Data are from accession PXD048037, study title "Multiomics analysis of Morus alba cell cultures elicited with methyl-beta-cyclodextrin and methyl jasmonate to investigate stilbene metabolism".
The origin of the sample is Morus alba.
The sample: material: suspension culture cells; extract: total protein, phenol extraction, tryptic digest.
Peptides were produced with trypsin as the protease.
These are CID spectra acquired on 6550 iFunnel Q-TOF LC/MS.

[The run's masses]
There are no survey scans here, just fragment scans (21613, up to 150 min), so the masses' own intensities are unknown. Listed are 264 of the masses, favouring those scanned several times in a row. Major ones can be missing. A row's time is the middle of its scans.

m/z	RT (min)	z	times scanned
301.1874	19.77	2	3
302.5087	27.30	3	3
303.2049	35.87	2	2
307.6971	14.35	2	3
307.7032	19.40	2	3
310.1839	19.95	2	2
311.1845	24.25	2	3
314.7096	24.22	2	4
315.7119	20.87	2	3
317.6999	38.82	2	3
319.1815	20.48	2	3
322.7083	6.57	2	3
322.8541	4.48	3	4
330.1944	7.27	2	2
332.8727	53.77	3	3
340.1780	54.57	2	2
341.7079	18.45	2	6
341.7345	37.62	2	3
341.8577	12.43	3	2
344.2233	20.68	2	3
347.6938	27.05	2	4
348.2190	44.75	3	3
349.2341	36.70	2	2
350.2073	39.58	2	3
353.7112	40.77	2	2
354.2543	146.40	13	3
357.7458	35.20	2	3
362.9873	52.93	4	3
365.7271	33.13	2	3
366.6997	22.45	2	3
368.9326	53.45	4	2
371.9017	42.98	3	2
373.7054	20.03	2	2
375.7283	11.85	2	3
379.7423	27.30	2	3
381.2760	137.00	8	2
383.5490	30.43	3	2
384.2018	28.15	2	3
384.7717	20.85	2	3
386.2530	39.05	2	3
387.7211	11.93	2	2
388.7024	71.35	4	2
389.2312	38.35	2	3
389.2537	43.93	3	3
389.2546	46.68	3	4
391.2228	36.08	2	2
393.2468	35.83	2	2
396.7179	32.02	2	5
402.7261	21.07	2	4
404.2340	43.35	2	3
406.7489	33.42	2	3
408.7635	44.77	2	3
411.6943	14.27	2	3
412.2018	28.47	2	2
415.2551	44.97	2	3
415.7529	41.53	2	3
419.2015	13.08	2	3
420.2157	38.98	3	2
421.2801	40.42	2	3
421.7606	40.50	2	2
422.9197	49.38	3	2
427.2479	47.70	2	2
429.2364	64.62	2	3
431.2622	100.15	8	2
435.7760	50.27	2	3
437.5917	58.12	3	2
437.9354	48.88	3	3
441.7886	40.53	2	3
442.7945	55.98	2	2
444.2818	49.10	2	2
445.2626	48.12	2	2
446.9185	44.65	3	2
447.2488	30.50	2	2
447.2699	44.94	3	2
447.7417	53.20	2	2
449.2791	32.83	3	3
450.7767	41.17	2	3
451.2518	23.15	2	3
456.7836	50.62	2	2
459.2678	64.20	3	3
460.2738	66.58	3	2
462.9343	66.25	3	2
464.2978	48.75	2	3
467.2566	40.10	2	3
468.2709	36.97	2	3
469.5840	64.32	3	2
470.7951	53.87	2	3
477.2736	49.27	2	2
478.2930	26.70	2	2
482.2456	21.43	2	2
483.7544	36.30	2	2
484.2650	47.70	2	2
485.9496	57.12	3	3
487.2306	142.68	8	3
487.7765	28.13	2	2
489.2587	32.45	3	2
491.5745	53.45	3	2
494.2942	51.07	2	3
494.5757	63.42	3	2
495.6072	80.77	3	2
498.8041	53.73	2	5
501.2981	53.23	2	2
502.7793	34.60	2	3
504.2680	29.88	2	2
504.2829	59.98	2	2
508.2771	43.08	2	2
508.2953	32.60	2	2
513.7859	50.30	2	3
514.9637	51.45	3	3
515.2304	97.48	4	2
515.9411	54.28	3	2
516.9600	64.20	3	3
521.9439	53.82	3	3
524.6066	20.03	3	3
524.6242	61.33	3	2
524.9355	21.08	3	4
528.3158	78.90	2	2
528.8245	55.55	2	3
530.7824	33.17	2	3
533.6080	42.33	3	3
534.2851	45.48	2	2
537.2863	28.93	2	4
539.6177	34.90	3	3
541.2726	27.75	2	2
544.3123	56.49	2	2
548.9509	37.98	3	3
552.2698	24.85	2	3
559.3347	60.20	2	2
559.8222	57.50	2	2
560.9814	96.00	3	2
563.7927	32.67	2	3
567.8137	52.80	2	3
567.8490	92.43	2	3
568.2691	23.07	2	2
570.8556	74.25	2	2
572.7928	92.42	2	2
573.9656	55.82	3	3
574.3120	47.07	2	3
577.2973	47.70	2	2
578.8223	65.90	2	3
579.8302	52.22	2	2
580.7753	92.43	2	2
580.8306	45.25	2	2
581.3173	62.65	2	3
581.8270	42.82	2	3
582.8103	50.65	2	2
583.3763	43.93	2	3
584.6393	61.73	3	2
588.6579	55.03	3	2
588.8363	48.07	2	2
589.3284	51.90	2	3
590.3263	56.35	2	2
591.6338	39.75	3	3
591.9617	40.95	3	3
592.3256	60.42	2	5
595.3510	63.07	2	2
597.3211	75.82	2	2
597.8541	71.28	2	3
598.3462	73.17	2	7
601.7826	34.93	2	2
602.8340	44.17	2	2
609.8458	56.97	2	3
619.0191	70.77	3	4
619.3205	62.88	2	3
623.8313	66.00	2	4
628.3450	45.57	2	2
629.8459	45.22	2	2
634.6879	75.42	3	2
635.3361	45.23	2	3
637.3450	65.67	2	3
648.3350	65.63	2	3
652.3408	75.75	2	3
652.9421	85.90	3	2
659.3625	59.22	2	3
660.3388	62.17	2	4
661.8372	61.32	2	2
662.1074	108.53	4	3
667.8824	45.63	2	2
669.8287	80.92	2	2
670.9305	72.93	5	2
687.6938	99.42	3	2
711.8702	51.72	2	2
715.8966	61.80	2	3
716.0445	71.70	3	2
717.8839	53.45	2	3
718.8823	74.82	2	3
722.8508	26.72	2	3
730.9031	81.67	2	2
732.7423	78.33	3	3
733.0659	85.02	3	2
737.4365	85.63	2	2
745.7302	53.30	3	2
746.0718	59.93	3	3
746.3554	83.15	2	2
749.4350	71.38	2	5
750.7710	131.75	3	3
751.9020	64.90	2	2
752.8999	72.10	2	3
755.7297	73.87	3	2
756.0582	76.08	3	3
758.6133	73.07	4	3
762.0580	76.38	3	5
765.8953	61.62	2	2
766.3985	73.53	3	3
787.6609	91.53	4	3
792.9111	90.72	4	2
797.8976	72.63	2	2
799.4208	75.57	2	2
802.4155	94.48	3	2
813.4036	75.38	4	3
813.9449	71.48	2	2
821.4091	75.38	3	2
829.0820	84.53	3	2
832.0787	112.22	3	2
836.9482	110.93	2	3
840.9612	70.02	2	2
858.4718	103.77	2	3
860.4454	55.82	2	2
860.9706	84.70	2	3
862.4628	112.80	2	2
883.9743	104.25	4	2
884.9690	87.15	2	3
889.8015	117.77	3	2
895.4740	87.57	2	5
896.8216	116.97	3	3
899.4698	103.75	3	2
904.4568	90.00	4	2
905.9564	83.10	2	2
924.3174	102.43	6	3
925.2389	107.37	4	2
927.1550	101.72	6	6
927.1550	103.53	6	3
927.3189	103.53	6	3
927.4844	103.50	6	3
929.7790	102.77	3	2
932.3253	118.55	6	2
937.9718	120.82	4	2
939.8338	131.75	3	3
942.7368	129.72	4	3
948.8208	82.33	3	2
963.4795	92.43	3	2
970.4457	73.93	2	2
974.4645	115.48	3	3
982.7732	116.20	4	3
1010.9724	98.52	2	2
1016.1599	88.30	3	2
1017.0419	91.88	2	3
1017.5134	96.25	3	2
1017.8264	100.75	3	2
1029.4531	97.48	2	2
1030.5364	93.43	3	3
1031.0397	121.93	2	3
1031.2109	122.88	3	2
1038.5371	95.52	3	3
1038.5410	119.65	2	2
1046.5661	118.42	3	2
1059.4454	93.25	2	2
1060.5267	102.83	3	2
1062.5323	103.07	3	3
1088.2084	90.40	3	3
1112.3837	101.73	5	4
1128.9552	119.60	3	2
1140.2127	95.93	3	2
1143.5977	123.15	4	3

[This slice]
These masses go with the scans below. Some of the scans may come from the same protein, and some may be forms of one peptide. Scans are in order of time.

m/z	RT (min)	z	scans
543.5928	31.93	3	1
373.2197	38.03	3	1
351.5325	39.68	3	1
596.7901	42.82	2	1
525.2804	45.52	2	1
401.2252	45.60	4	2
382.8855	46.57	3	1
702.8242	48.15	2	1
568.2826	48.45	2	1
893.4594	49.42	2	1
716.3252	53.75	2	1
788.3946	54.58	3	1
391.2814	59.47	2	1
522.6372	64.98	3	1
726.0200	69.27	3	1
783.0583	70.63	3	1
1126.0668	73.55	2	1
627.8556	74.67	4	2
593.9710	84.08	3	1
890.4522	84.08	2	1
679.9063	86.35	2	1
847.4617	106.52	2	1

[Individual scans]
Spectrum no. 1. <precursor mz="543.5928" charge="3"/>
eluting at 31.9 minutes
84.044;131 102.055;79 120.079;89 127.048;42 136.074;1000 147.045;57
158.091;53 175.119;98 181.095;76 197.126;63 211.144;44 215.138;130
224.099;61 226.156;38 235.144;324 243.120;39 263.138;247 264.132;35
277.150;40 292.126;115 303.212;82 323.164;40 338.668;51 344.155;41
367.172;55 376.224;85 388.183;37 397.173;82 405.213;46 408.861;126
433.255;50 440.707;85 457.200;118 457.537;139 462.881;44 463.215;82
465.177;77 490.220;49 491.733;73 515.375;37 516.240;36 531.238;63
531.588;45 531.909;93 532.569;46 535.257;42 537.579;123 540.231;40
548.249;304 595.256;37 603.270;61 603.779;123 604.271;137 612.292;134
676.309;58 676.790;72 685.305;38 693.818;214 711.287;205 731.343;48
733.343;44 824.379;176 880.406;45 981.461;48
Candidate peptides: {"ELYQNTFGDEEKR": 0.99}
Source protein: Patellin-3 (L484_008304, W9RNQ0, Morus notabilis)
Identified fragments: y1+ 175.119 | y2+ 303.212 | y5+ 676.309 | y5++ 338.668 | y6+ 733.343 | y6++ 367.172 | y7+ 880.406 | y7++ 440.707 | y8+ 981.461 | y9++ 548.249 | y10++ 612.292 | y11++ 693.818 | y11+++ 462.881 | y1-NH3+ 158.091 | y10-H2O++ 603.270 | y10-NH3++ 603.779 | y11-NH3++ 685.305 | b3-H2O+ 388.183 | b4-H2O+ 516.240 | b6-H2O+ 731.343 | a1+ 102.055 | a2+ 215.138 | parent-H2O+++ 537.579 | internal YQ-CO 264.132 | internal YQ 292.126 | internal QNT 344.155 | internal LYQ 405.213 | E-H2O immonium 84.044 | F immonium 120.079 | Y immonium 136.074

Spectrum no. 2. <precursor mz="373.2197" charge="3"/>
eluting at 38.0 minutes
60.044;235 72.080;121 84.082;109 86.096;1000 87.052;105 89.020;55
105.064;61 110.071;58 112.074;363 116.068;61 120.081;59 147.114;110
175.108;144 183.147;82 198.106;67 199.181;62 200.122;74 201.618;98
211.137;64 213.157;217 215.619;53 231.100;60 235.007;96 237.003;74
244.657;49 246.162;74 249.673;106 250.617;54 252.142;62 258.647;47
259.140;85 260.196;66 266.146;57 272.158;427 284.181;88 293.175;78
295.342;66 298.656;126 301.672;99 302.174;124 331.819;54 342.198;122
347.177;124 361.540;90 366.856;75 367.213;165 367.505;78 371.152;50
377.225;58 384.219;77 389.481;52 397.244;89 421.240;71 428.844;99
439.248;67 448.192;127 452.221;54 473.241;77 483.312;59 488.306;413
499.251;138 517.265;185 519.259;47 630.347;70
Candidate peptides: {"KTAESIDILK": 0.90}
Source protein: Phenylalanine ammonia-lyase (PAL, A0A068CAA9, Morus alba)
Identified fragments: y1+ 147.114 | y2+ 260.196 | y4+ 488.306 | y4++ 244.657 | b4++ 215.619 | b5+ 517.265 | b5++ 259.140 | b6+ 630.347 | b5-H2O+ 499.251 | b5-NH3++ 250.617 | parent-H2O+++ 367.213 | S immonium 60.044 | K-NH3 immonium 84.082 | L/I immonium 86.096

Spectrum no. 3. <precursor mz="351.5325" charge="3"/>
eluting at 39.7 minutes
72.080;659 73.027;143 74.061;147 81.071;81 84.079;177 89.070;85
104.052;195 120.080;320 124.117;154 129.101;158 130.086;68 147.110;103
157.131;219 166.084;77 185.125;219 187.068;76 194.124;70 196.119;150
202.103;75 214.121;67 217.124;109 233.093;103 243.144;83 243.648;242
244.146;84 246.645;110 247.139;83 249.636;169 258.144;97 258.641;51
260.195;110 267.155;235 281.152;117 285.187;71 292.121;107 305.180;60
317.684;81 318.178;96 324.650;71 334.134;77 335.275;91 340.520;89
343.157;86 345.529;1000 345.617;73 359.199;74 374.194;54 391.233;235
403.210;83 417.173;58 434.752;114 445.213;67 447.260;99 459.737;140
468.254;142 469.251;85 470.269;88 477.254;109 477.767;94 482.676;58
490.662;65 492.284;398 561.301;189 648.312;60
Candidate peptides: {"VKDAFTMIK": 0.95}
Source protein: Patellin-3 (L484_008304, W9RNQ0, Morus notabilis)
Identified fragments: y1+ 147.110 | y1++ 74.061 | y2+ 260.195 | y3+ 391.233 | y3++ 196.119 | y4+ 492.284 | y4++ 246.645 | y8++ 477.254 | b5+ 561.301 | b5++ 281.152 | y1-H2O+ 129.101 | y1-NH3+ 130.086 | y8-H2O++ 468.254 | parent-H2O+++ 345.529 | internal DA 187.068 | internal TM 233.093 | internal DAF 334.134 | V immonium 72.080 | K-NH3 immonium 84.079 | M immonium 104.052 | F immonium 120.080

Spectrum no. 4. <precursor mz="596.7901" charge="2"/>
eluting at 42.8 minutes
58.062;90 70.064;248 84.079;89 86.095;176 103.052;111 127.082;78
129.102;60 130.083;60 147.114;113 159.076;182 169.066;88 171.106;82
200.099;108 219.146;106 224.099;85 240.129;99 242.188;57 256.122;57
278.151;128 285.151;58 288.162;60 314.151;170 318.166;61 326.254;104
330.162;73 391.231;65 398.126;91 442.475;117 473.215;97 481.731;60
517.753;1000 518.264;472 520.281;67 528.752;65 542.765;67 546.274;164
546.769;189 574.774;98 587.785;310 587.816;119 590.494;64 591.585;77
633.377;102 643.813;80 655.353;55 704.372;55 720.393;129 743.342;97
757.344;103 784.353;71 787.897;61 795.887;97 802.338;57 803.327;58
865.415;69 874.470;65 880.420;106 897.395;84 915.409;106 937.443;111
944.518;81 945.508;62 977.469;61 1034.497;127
Candidate peptides: {"TGPGC[Carbamidomethyl]SIELMK": 0.99}
Source protein: Leucine aminopeptidase 3 (L484_002874, W9RX96, Morus notabilis)
Identified fragments: y1+ 147.114 | y2+ 278.151 | y3+ 391.231 | y4+ 520.281 | y6+ 720.393 | y7+ 880.420 | y8+ 937.443 | y9+ 1034.497 | y9++ 517.753 | y10++ 546.274 | b2+ 159.076 | b8+ 802.338 | b9+ 915.409 | y1-H2O+ 129.102 | parent-H2O++ 587.785 | internal SIE 330.162 | P immonium 70.064 | K-NH3 immonium 84.079 | L/I immonium 86.095

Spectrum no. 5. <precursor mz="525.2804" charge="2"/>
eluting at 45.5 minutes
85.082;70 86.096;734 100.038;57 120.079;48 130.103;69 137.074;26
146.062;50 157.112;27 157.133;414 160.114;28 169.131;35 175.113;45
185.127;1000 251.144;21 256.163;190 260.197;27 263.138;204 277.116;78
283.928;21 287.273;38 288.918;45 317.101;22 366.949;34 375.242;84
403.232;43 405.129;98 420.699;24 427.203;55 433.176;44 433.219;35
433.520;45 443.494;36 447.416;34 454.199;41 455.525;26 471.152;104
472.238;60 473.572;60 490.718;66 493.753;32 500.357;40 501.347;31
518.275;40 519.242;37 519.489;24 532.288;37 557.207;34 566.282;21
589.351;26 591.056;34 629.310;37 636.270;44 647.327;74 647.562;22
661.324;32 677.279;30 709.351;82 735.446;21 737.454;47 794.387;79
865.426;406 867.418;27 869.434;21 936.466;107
Candidate peptides: {"IAAFEEELK": 0.99}
Source protein: Phenylalanine ammonia-lyase (PAL, A0A068CAA9, Morus alba)
Identified fragments: y2+ 260.197 | y4+ 518.275 | y5+ 647.327 | y6+ 794.387 | y7+ 865.426 | y7++ 433.219 | y8+ 936.466 | b2+ 185.127 | b3+ 256.163 | b4+ 403.232 | b6+ 661.324 | y5-H2O+ 629.310 | a2+ 157.133 | internal FE 277.116 | L/I immonium 86.096 | F immonium 120.079

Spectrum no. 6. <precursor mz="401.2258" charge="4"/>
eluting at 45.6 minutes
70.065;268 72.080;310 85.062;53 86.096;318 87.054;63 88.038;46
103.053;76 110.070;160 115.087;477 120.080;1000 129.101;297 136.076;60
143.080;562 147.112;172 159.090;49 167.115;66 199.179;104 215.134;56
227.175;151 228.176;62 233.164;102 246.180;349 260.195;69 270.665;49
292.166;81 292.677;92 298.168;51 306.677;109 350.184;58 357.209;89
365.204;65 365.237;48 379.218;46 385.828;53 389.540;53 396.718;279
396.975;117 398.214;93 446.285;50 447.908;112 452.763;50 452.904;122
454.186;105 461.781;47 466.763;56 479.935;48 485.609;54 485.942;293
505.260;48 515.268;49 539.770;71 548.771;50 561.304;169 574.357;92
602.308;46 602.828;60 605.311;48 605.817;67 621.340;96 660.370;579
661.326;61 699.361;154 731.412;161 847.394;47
Candidate peptides: {"FIHLTYKPPSGDVK": 0.90}
Source protein: Leucine aminopeptidase 3 (L484_002874, W9RX96, Morus notabilis)
Identified fragments: y1+ 147.112 | y2+ 246.180 | y5+ 505.260 | y6+ 602.308 | y7+ 699.361 | y7++ 350.184 | y11++ 602.828 | y12+++ 447.908 | y13+++ 485.609 | b3+ 398.214 | b5++ 306.677 | b11++ 621.340 | b12+++ 452.904 | y1-H2O+ 129.101 | a2+ 233.164 | parent-H2O++++ 396.718 | internal YK 292.166 | P immonium 70.065 | V immonium 72.080 | L/I immonium 86.096 | D immonium 88.038 | H immonium 110.070 | F immonium 120.080 | Y immonium 136.076

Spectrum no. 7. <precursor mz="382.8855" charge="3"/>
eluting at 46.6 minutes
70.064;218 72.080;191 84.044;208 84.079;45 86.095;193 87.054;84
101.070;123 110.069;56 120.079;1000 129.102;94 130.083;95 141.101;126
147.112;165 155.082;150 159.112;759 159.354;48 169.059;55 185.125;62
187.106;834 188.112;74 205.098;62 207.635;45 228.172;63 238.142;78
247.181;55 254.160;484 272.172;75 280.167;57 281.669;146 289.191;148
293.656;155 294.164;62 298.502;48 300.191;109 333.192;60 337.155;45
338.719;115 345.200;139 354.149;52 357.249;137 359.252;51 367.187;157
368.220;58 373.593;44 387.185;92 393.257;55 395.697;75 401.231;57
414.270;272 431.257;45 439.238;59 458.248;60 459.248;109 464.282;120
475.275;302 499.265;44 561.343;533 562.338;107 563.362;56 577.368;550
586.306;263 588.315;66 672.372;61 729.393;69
Candidate peptides: {"RPFGQFGPLK": 0.99}
Source protein: Serine/arginine-rich splicing factor 10 (L484_002329, W9R5E2, Morus notabilis)
Identified fragments: y1+ 147.112 | y3+ 357.249 | y4+ 414.270 | y4++ 207.635 | y5+ 561.343 | y6++ 345.200 | y8+++ 298.502 | b2+ 254.160 | b3+ 401.231 | b4+ 458.248 | b5+ 586.306 | b5++ 293.656 | b6++ 367.187 | b7++ 395.697 | y1-H2O+ 129.102 | y1-NH3+ 130.083 | y6-NH3+ 672.372 | y7-NH3+ 729.393 | b7-NH3++ 387.185 | internal GP 155.082 | P immonium 70.064 | Q-NH3 immonium 84.044 | L/I immonium 86.095 | Q immonium 101.070 | F immonium 120.079

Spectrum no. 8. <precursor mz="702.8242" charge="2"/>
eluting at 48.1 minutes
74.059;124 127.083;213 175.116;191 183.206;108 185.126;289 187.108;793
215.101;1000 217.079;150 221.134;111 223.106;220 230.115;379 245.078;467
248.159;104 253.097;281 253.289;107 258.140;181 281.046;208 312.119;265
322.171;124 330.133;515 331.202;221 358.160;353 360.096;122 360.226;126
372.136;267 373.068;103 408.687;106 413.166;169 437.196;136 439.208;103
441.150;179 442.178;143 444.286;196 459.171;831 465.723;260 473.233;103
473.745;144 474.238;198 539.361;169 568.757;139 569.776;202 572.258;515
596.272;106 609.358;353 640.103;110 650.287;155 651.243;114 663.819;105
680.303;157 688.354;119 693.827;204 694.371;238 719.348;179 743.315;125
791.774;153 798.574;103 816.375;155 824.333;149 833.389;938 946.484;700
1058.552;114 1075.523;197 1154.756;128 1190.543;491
Candidate peptides: {"DVDEINGCDIGVR": 0.99}
Source protein: 4-hydroxy-4-methyl-2-oxoglutarate aldolase (L484_015139, W9SHH1, Morus notabilis)
Identified fragments: y1+ 175.116 | y3+ 331.202 | y4+ 444.286 | y7+ 719.348 | y8+ 833.389 | y9+ 946.484 | y9++ 473.745 | y10+ 1075.523 | y11+ 1190.543 | b2+ 215.101 | b3+ 330.133 | b4+ 459.171 | b5+ 572.258 | b7+ 743.315 | y8-NH3+ 816.375 | y8-NH3++ 408.687 | b3-H2O+ 312.119 | a2+ 187.108 | parent-H2O++ 693.827 | internal DE 245.078 | internal DEI 358.160

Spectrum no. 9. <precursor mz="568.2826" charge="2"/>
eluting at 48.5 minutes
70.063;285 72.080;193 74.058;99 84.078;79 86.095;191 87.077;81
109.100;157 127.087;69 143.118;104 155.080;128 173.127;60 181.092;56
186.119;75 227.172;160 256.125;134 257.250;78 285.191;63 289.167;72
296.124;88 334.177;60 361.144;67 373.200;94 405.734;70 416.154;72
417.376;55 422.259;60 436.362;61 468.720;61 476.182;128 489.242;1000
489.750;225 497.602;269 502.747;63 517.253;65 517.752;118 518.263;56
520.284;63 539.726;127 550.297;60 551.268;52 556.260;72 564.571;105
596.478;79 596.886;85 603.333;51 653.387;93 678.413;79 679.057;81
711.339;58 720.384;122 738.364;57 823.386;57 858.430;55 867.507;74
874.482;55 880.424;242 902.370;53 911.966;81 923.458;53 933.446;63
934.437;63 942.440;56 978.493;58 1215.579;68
Compared with scan 4, the neutral mass is about 57.02 Da lighter. Recurring here: that scan's y4+ and y6+. Moved by the same mass, divided by the ion's charge: that scan's y8+ to 880.424, y9++ to 489.242.
Candidate peptides: {"TGPGCSIELMK": 0.90}
Source protein: Leucine aminopeptidase 3 (L484_002874, W9RX96, Morus notabilis)
Identified fragments: y4+ 520.284 | y6+ 720.384 | y8+ 880.424 | y9++ 489.242 | y10++ 517.752 | b3+ 256.125 | b5+ 416.154 | P immonium 70.063 | L/I immonium 86.095

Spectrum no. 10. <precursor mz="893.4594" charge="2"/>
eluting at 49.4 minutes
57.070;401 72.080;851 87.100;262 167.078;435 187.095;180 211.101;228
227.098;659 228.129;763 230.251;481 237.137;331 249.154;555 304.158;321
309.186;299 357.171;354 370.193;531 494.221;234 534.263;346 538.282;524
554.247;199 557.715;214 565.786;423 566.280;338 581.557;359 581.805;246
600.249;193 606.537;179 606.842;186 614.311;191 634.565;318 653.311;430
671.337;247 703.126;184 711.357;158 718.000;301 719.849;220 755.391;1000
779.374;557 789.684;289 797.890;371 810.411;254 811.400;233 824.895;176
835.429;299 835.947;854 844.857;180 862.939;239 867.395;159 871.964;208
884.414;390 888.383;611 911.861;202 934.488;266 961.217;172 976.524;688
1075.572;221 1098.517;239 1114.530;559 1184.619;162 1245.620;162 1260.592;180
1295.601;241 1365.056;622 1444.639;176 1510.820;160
Candidate peptides: {"YIAPEHVPVQYGGLSR": 0.75}
Source protein: Patellin-3 (L484_008304, W9RNQ0, Morus notabilis), if the peptide is right
Identified fragments: y9+ 976.524 | y10+ 1075.572 | y12++ 671.337 | y14++ 755.391 | b6+ 711.357 | b7+ 810.411 | b15-NH3++ 797.890 | V immonium 72.080

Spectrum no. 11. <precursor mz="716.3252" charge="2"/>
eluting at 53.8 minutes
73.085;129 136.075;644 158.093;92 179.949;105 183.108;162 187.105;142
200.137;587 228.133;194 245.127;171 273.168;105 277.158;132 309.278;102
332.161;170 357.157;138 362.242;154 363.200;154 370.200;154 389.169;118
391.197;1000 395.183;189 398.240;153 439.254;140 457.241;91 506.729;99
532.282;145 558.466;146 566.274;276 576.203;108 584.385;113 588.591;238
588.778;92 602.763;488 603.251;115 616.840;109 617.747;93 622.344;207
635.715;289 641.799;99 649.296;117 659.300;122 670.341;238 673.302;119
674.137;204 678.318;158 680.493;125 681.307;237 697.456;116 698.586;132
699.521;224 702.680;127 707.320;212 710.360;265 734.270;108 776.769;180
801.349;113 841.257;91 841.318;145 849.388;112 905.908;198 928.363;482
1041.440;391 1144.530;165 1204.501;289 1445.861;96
Candidate peptides: {"NLYLSC[Carbamidomethyl]DPYMR": 0.99}
Source protein: NADP-dependent alkenal double bond reductase P2 (L484_020362, W9S476, Morus notabilis)
Identified fragments: y4+ 566.274 | y5+ 681.307 | y6+ 841.318 | y7+ 928.363 | y8+ 1041.440 | y9+ 1204.501 | y9++ 602.763 | y10++ 659.300 | b2+ 228.133 | b3+ 391.197 | y1-NH3+ 158.093 | a2+ 200.137 | a3+ 363.200 | parent-H2O++ 707.320 | Y immonium 136.075

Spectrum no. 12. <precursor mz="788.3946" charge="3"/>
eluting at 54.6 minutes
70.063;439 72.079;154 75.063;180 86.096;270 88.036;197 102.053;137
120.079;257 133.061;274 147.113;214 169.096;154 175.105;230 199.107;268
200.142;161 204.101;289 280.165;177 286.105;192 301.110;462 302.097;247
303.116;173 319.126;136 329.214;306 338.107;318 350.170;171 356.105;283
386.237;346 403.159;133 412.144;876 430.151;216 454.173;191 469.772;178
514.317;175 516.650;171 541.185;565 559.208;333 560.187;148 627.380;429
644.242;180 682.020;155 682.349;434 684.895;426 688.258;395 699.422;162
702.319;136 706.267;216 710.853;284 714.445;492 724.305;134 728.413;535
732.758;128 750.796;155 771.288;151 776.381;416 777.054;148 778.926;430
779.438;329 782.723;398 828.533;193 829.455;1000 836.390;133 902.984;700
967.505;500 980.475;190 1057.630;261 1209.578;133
Candidate peptides: {"EGDQEFTTSDPVTEITVKPAAK": 0.99}
Source protein: Patellin-3 (L484_008304, W9RNQ0, Morus notabilis)
Identified fragments: y1+ 147.113 | y4+ 386.237 | y7+ 714.445 | y10+ 1057.630 | y12++ 627.380 | y13++ 684.895 | y14++ 728.413 | y15++ 778.926 | y16++ 829.455 | y17++ 902.984 | y18++ 967.505 | b3+ 302.097 | b4+ 430.151 | b5+ 559.208 | b6+ 706.267 | b4-H2O+ 412.144 | b5-H2O+ 541.185 | b6-H2O+ 688.258 | b18-H2O++ 980.475 | parent-NH3+++ 782.723 | internal PA 169.096 | internal FTT 350.170 | P immonium 70.063 | V immonium 72.079 | L/I immonium 86.096 | F immonium 120.079

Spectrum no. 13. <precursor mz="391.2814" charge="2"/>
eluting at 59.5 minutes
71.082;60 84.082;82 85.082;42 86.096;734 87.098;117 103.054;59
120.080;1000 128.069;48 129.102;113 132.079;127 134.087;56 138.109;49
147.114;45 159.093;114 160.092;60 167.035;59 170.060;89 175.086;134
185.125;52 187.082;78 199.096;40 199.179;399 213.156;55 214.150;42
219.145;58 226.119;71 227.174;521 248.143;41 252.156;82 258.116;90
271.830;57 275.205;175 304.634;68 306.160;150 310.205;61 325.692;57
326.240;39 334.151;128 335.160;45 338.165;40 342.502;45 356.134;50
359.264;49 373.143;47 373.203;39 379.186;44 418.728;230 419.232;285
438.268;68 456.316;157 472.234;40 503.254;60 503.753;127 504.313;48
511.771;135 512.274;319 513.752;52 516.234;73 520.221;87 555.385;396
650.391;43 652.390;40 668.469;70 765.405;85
Candidate peptides: {"LIVPVLK": 0.95}
Source protein: Poly(RC)-binding protein 3 (L484_005636, W9SIR6, Morus notabilis)
Identified fragments: y1+ 147.114 | y3+ 359.264 | y4+ 456.316 | y5+ 555.385 | y6+ 668.469 | b2+ 227.174 | b3+ 326.240 | y1-H2O+ 129.102 | a2+ 199.179 | K-NH3 immonium 84.082 | L/I immonium 86.096 | L/I immonium isotope 87.098

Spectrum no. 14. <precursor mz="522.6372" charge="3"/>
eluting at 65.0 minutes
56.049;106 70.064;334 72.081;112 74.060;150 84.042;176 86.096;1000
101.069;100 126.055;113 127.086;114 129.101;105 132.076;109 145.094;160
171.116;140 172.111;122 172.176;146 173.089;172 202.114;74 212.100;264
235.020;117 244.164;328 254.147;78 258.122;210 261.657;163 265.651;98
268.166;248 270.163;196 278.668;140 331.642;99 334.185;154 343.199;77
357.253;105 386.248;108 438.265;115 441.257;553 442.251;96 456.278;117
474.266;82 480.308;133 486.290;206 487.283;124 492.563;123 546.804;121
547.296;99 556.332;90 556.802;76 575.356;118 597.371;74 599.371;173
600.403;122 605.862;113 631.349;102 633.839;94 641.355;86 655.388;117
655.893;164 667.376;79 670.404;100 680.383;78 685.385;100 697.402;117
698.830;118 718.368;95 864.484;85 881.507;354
Candidate peptides: {"ATLGLTQPNAIELPK": 0.99}
Source protein: Leucine aminopeptidase 3 (L484_002874, W9RX96, Morus notabilis)
Identified fragments: y1++ 74.060 | y2+ 244.164 | y3+ 357.253 | y4+ 486.290 | y5+ 599.371 | y6+ 670.404 | y8+ 881.507 | y8++ 441.257 | y13++ 697.402 | b2+ 173.089 | b4+ 343.199 | b5+ 456.278 | b7+ 685.385 | y1-H2O+ 129.101 | y8-NH3+ 864.484 | y10-H2O++ 546.804 | y10-NH3++ 547.296 | b3-H2O+ 268.166 | b5-H2O+ 438.265 | b7-H2O+ 667.376 | a2+ 145.094 | internal PN 212.100 | P immonium 70.064 | L/I immonium 86.096 | Q immonium 101.069

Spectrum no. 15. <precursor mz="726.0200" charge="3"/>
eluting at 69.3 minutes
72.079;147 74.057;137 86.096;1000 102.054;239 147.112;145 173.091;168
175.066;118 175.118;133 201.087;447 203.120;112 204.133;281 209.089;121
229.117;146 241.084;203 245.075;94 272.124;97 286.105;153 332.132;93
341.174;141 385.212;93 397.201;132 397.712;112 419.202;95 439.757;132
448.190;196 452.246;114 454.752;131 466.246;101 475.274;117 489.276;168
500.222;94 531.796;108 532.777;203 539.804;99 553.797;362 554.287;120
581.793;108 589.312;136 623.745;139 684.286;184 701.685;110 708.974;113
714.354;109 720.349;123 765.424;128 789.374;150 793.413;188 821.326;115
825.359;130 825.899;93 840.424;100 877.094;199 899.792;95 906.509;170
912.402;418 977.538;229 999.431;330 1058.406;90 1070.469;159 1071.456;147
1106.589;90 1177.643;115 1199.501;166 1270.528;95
Candidate peptides: {"LDSHLGGLLAEASSEEDFTGK": 0.99}
Source protein: Leucine aminopeptidase 3 (L484_002874, W9RX96, Morus notabilis)
Identified fragments: y1+ 147.112 | y2+ 204.133 | y4+ 452.246 | y7+ 825.359 | y8+ 912.402 | y9+ 999.431 | y9++ 500.222 | y10+ 1070.469 | y11+ 1199.501 | y12+ 1270.528 | b2+ 229.117 | b8+ 793.413 | b9+ 906.509 | b10+ 977.538 | b10++ 489.276 | b11+ 1106.589 | b11++ 553.797 | b12+ 1177.643 | b12++ 589.312 | y8-NH3++ 448.190 | a8+ 765.424 | parent-NH3+++ 720.349 | internal AE-CO 173.091 | internal AE 201.087 | internal ED 245.075 | internal AEA 272.124 | L/I immonium 86.096 | E immonium 102.054

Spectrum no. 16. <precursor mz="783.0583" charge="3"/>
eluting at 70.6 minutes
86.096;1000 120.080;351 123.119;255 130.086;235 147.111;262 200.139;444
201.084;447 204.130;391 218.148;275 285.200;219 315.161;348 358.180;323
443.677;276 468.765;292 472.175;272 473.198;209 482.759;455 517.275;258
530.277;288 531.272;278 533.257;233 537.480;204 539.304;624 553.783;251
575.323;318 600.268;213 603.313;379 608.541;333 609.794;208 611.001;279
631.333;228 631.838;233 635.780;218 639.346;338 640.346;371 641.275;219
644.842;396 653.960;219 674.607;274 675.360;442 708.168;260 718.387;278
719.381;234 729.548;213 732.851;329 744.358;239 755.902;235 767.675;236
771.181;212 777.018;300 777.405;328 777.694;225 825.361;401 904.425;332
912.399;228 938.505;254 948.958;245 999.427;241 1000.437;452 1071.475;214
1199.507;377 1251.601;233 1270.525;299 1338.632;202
Candidate peptides: {"[Carbamyl]-KLDSHLGGLLAEASSEEDFTGK": 0.25, "K[Carbamyl]LDSHLGGLLAEASSEEDFTGK": 0.15}
Source protein: Leucine aminopeptidase 3 (L484_002874, W9RX96, Morus notabilis), if the peptide is right
Identified fragments, assuming the first: y1+ 147.111 | y7+ 825.361 | y8+ 912.399 | y9+ 999.427 | y11+ 1199.507 | y11++ 600.268 | y12+ 1270.525 | y12++ 635.780 | b9++ 482.759 | b10++ 539.304 | b12++ 639.346 | b14++ 718.387 | y1-NH3+ 130.086 | b6-H2O+ 719.381 | L/I immonium 86.096 | F immonium 120.080

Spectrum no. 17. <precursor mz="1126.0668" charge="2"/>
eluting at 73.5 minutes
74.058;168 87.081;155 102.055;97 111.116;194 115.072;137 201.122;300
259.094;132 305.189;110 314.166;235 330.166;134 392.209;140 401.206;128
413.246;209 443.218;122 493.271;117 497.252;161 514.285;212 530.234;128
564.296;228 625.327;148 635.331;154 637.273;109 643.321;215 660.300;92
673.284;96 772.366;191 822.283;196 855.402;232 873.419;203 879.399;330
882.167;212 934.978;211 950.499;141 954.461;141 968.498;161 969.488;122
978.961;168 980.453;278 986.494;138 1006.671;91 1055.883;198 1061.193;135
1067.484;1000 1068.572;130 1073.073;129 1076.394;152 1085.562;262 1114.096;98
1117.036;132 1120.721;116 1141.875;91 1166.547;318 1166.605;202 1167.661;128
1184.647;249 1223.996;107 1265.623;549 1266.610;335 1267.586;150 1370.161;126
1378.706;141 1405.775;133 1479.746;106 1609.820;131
Candidate peptides: {"TVEAIEETVVVSIDEAATSSAK as its M+2 isotope": 0.90}
Source protein: Patellin-3 (L484_008304, W9RNQ0, Morus notabilis)
Identified fragments: y4+ 392.209 | y5+ 493.271 | y6+ 564.296 | y7+ 635.331 | y9+ 879.399 | b2+ 201.122 | b3+ 330.166 | b4+ 401.206 | b5+ 514.285 | b6+ 643.321 | b7+ 772.366 | b8+ 873.419 | b6-H2O+ 625.327 | b8-H2O+ 855.402 | b9-H2O+ 954.461 | a1+ 74.058 | E immonium 102.055

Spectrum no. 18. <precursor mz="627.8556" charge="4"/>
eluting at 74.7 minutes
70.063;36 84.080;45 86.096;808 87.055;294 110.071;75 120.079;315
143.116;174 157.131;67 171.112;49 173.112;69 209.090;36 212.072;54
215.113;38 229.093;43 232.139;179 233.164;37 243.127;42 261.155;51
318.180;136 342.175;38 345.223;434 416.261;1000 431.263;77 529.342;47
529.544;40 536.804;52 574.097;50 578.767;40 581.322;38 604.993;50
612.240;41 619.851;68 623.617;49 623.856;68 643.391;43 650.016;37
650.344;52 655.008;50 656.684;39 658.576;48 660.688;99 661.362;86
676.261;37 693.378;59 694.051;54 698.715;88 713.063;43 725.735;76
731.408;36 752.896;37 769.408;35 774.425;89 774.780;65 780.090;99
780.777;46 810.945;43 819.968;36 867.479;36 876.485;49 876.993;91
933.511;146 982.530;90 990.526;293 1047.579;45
Candidate peptides: no reliable match

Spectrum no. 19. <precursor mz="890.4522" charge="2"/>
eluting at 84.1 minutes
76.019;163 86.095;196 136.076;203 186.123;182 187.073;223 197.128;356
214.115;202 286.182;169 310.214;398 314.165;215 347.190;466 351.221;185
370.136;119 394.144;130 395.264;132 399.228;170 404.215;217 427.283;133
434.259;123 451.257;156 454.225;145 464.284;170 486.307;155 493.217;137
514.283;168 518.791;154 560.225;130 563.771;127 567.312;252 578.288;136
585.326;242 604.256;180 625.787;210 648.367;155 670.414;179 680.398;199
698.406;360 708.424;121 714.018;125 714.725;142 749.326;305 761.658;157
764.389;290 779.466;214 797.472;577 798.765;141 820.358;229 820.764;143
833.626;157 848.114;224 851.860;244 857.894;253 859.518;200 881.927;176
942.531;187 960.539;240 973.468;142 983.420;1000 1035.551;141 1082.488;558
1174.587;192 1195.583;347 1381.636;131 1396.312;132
Candidate peptides: {"LTLADALVYACNQGAEK": 0.99}
Source protein: Leucine aminopeptidase 3 (L484_002874, W9RX96, Morus notabilis)
Identified fragments: y3+ 347.190 | y4+ 404.215 | y7+ 749.326 | y8+ 820.358 | y9+ 983.420 | y10+ 1082.488 | y11+ 1195.583 | y13+ 1381.636 | b5+ 514.283 | b6+ 585.326 | b7+ 698.406 | b8+ 797.472 | b9+ 960.539 | b2-H2O+ 197.128 | b3-H2O+ 310.214 | b6-H2O+ 567.312 | b7-H2O+ 680.398 | b8-H2O+ 779.466 | b9-H2O+ 942.531 | a7+ 670.414 | parent-NH3++ 881.927 | L/I immonium 86.095 | Y immonium 136.076

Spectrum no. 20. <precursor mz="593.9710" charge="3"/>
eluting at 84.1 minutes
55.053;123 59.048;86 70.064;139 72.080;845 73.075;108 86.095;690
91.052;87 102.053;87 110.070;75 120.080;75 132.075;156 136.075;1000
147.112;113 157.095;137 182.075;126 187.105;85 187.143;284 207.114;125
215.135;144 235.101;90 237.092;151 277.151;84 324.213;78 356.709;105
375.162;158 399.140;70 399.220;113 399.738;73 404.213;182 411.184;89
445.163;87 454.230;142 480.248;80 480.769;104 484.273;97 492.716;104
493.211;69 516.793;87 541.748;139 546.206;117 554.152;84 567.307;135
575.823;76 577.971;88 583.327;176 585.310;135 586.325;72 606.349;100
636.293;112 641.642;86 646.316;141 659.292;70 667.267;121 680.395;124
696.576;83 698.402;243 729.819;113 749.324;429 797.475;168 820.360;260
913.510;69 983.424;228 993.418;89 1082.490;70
The same neutral mass as scan 19, in a different charge state and at about the same time. Recurring here: that scan's b7+, b8+, y4+, y7+, y8+, y9+ and y10+.
Candidate peptides: {"LTLADALVYACNQGAEK": 0.90}
Source protein: Leucine aminopeptidase 3 (L484_002874, W9RX96, Morus notabilis)
Identified fragments: y1+ 147.112 | y4+ 404.213 | y6+ 646.316 | y7+ 749.324 | y7++ 375.162 | y8+ 820.360 | y9+ 983.424 | y10+ 1082.490 | y10++ 541.748 | b7+ 698.402 | b8+ 797.475 | b6-H2O+ 567.307 | b7-H2O+ 680.395 | a2+ 187.143 | internal DALV 399.220 | V immonium 72.080 | L/I immonium 86.095 | Y immonium 136.075

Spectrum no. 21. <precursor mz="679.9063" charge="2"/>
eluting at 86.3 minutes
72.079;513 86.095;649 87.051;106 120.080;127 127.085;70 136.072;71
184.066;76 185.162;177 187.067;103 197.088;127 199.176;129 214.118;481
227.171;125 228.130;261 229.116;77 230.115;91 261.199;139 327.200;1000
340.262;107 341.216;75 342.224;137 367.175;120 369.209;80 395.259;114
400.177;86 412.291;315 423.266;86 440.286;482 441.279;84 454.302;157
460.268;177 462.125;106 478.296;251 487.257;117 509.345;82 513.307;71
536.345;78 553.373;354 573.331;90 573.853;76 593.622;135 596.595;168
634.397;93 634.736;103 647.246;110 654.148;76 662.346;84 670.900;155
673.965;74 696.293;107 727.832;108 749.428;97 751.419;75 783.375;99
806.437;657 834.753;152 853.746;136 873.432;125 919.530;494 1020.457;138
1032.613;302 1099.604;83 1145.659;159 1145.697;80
Candidate peptides: no reliable match

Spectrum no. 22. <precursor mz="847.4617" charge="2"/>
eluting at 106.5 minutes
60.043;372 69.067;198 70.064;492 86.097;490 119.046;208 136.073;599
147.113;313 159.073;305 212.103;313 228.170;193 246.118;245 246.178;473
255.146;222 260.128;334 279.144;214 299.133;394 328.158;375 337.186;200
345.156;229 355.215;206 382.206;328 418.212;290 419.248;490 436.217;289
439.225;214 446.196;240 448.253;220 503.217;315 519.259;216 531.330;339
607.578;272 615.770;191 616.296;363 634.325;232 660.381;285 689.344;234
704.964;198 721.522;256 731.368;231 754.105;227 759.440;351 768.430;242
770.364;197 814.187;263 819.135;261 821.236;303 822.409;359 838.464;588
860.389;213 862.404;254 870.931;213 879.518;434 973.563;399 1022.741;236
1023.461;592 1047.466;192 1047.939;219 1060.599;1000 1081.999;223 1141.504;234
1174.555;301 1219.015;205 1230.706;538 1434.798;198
Candidate peptides: {"SATGFGISTLVEWVVK": 0.99}
Source protein: Leucine aminopeptidase 3 (L484_002874, W9RX96, Morus notabilis)
Identified fragments: y1+ 147.113 | y2+ 246.178 | y4+ 531.330 | y5+ 660.381 | y6+ 759.440 | y8+ 973.563 | y9+ 1060.599 | y11+ 1230.706 | y13+ 1434.798 | y14++ 768.430 | b2+ 159.073 | b3+ 260.128 | b7+ 634.325 | b9+ 822.409 | y2-H2O+ 228.170 | b4-H2O+ 299.133 | b5-H2O+ 446.196 | b6-H2O+ 503.217 | parent-H2O++ 838.464 | L/I immonium 86.097

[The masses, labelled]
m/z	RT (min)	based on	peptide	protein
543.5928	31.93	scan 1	ELYQNTFGDEEKR	Patellin-3 (W9RNQ0)
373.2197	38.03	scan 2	KTAESIDILK	PAL
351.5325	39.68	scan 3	VKDAFTMIK	Patellin-3 (W9RNQ0)
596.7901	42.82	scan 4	TGPGC[Carbamidomethyl]SIELMK	Leucine aminopeptidase 3 (W9RX96)
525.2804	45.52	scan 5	IAAFEEELK	PAL
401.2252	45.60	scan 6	FIHLTYKPPSGDVK	Leucine aminopeptidase 3 (W9RX96)
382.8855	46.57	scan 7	RPFGQFGPLK	Serine/arginine-rich splicing factor 10 (W9R5E2)
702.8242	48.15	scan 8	DVDEINGCDIGVR	4-hydroxy-4-methyl-2-oxoglutarate aldolase (W9SHH1)
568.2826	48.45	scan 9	TGPGCSIELMK	Leucine aminopeptidase 3 (W9RX96)
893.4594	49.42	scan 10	YIAPEHVPVQYGGLSR (uncertain)	Patellin-3 (W9RNQ0), if the peptide is right
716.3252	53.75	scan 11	NLYLSC[Carbamidomethyl]DPYMR	NADP-dependent alkenal double bond reductase P2 (W9S476)
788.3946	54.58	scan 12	EGDQEFTTSDPVTEITVKPAAK	Patellin-3 (W9RNQ0)
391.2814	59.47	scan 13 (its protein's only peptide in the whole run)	LIVPVLK	Poly(RC)-binding protein 3 (W9SIR6) (rests on one peptide)
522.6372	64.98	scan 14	ATLGLTQPNAIELPK	Leucine aminopeptidase 3 (W9RX96)
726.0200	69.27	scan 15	LDSHLGGLLAEASSEEDFTGK	Leucine aminopeptidase 3 (W9RX96)
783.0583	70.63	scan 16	[Carbamyl]-KLDSHLGGLLAEASSEEDFTGK (only a guess)	Leucine aminopeptidase 3 (W9RX96), if the peptide is right
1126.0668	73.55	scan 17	TVEAIEETVVVSIDEAATSSAK as its M+2 isotope	Patellin-3 (W9RNQ0)
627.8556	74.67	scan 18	unassigned	-
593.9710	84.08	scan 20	LTLADALVYACNQGAEK	Leucine aminopeptidase 3 (W9RX96)
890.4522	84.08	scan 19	LTLADALVYACNQGAEK	Leucine aminopeptidase 3 (W9RX96)
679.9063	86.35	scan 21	unassigned	-
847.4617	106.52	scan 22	SATGFGISTLVEWVVK	Leucine aminopeptidase 3 (W9RX96)

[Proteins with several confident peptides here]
- Scans 1, 3, 12 and 17: 4 peptides of Patellin-3 (L484_008304, W9RNQ0, Morus notabilis). These scans cover residues 238-259, 324-332, 383-395 and 521-542 of its 635 residues. Scan 10 may belong here too.
- Scans 2 and 5: 2 peptides of Phenylalanine ammonia-lyase (PAL, A0A068CAA9, Morus alba). These scans cover residues 510-519 and 629-637 of its 726 residues.
- Scans 4, 6, 9, 14, 15, 19, 20 and 22: 6 peptides of Leucine aminopeptidase 3 (L484_002874, W9RX96, Morus notabilis). These scans cover residues 61-75, 118-138, 327-340, 361-371, 438-454 and 561-576 of its 579 residues. Scan 16 may belong here too.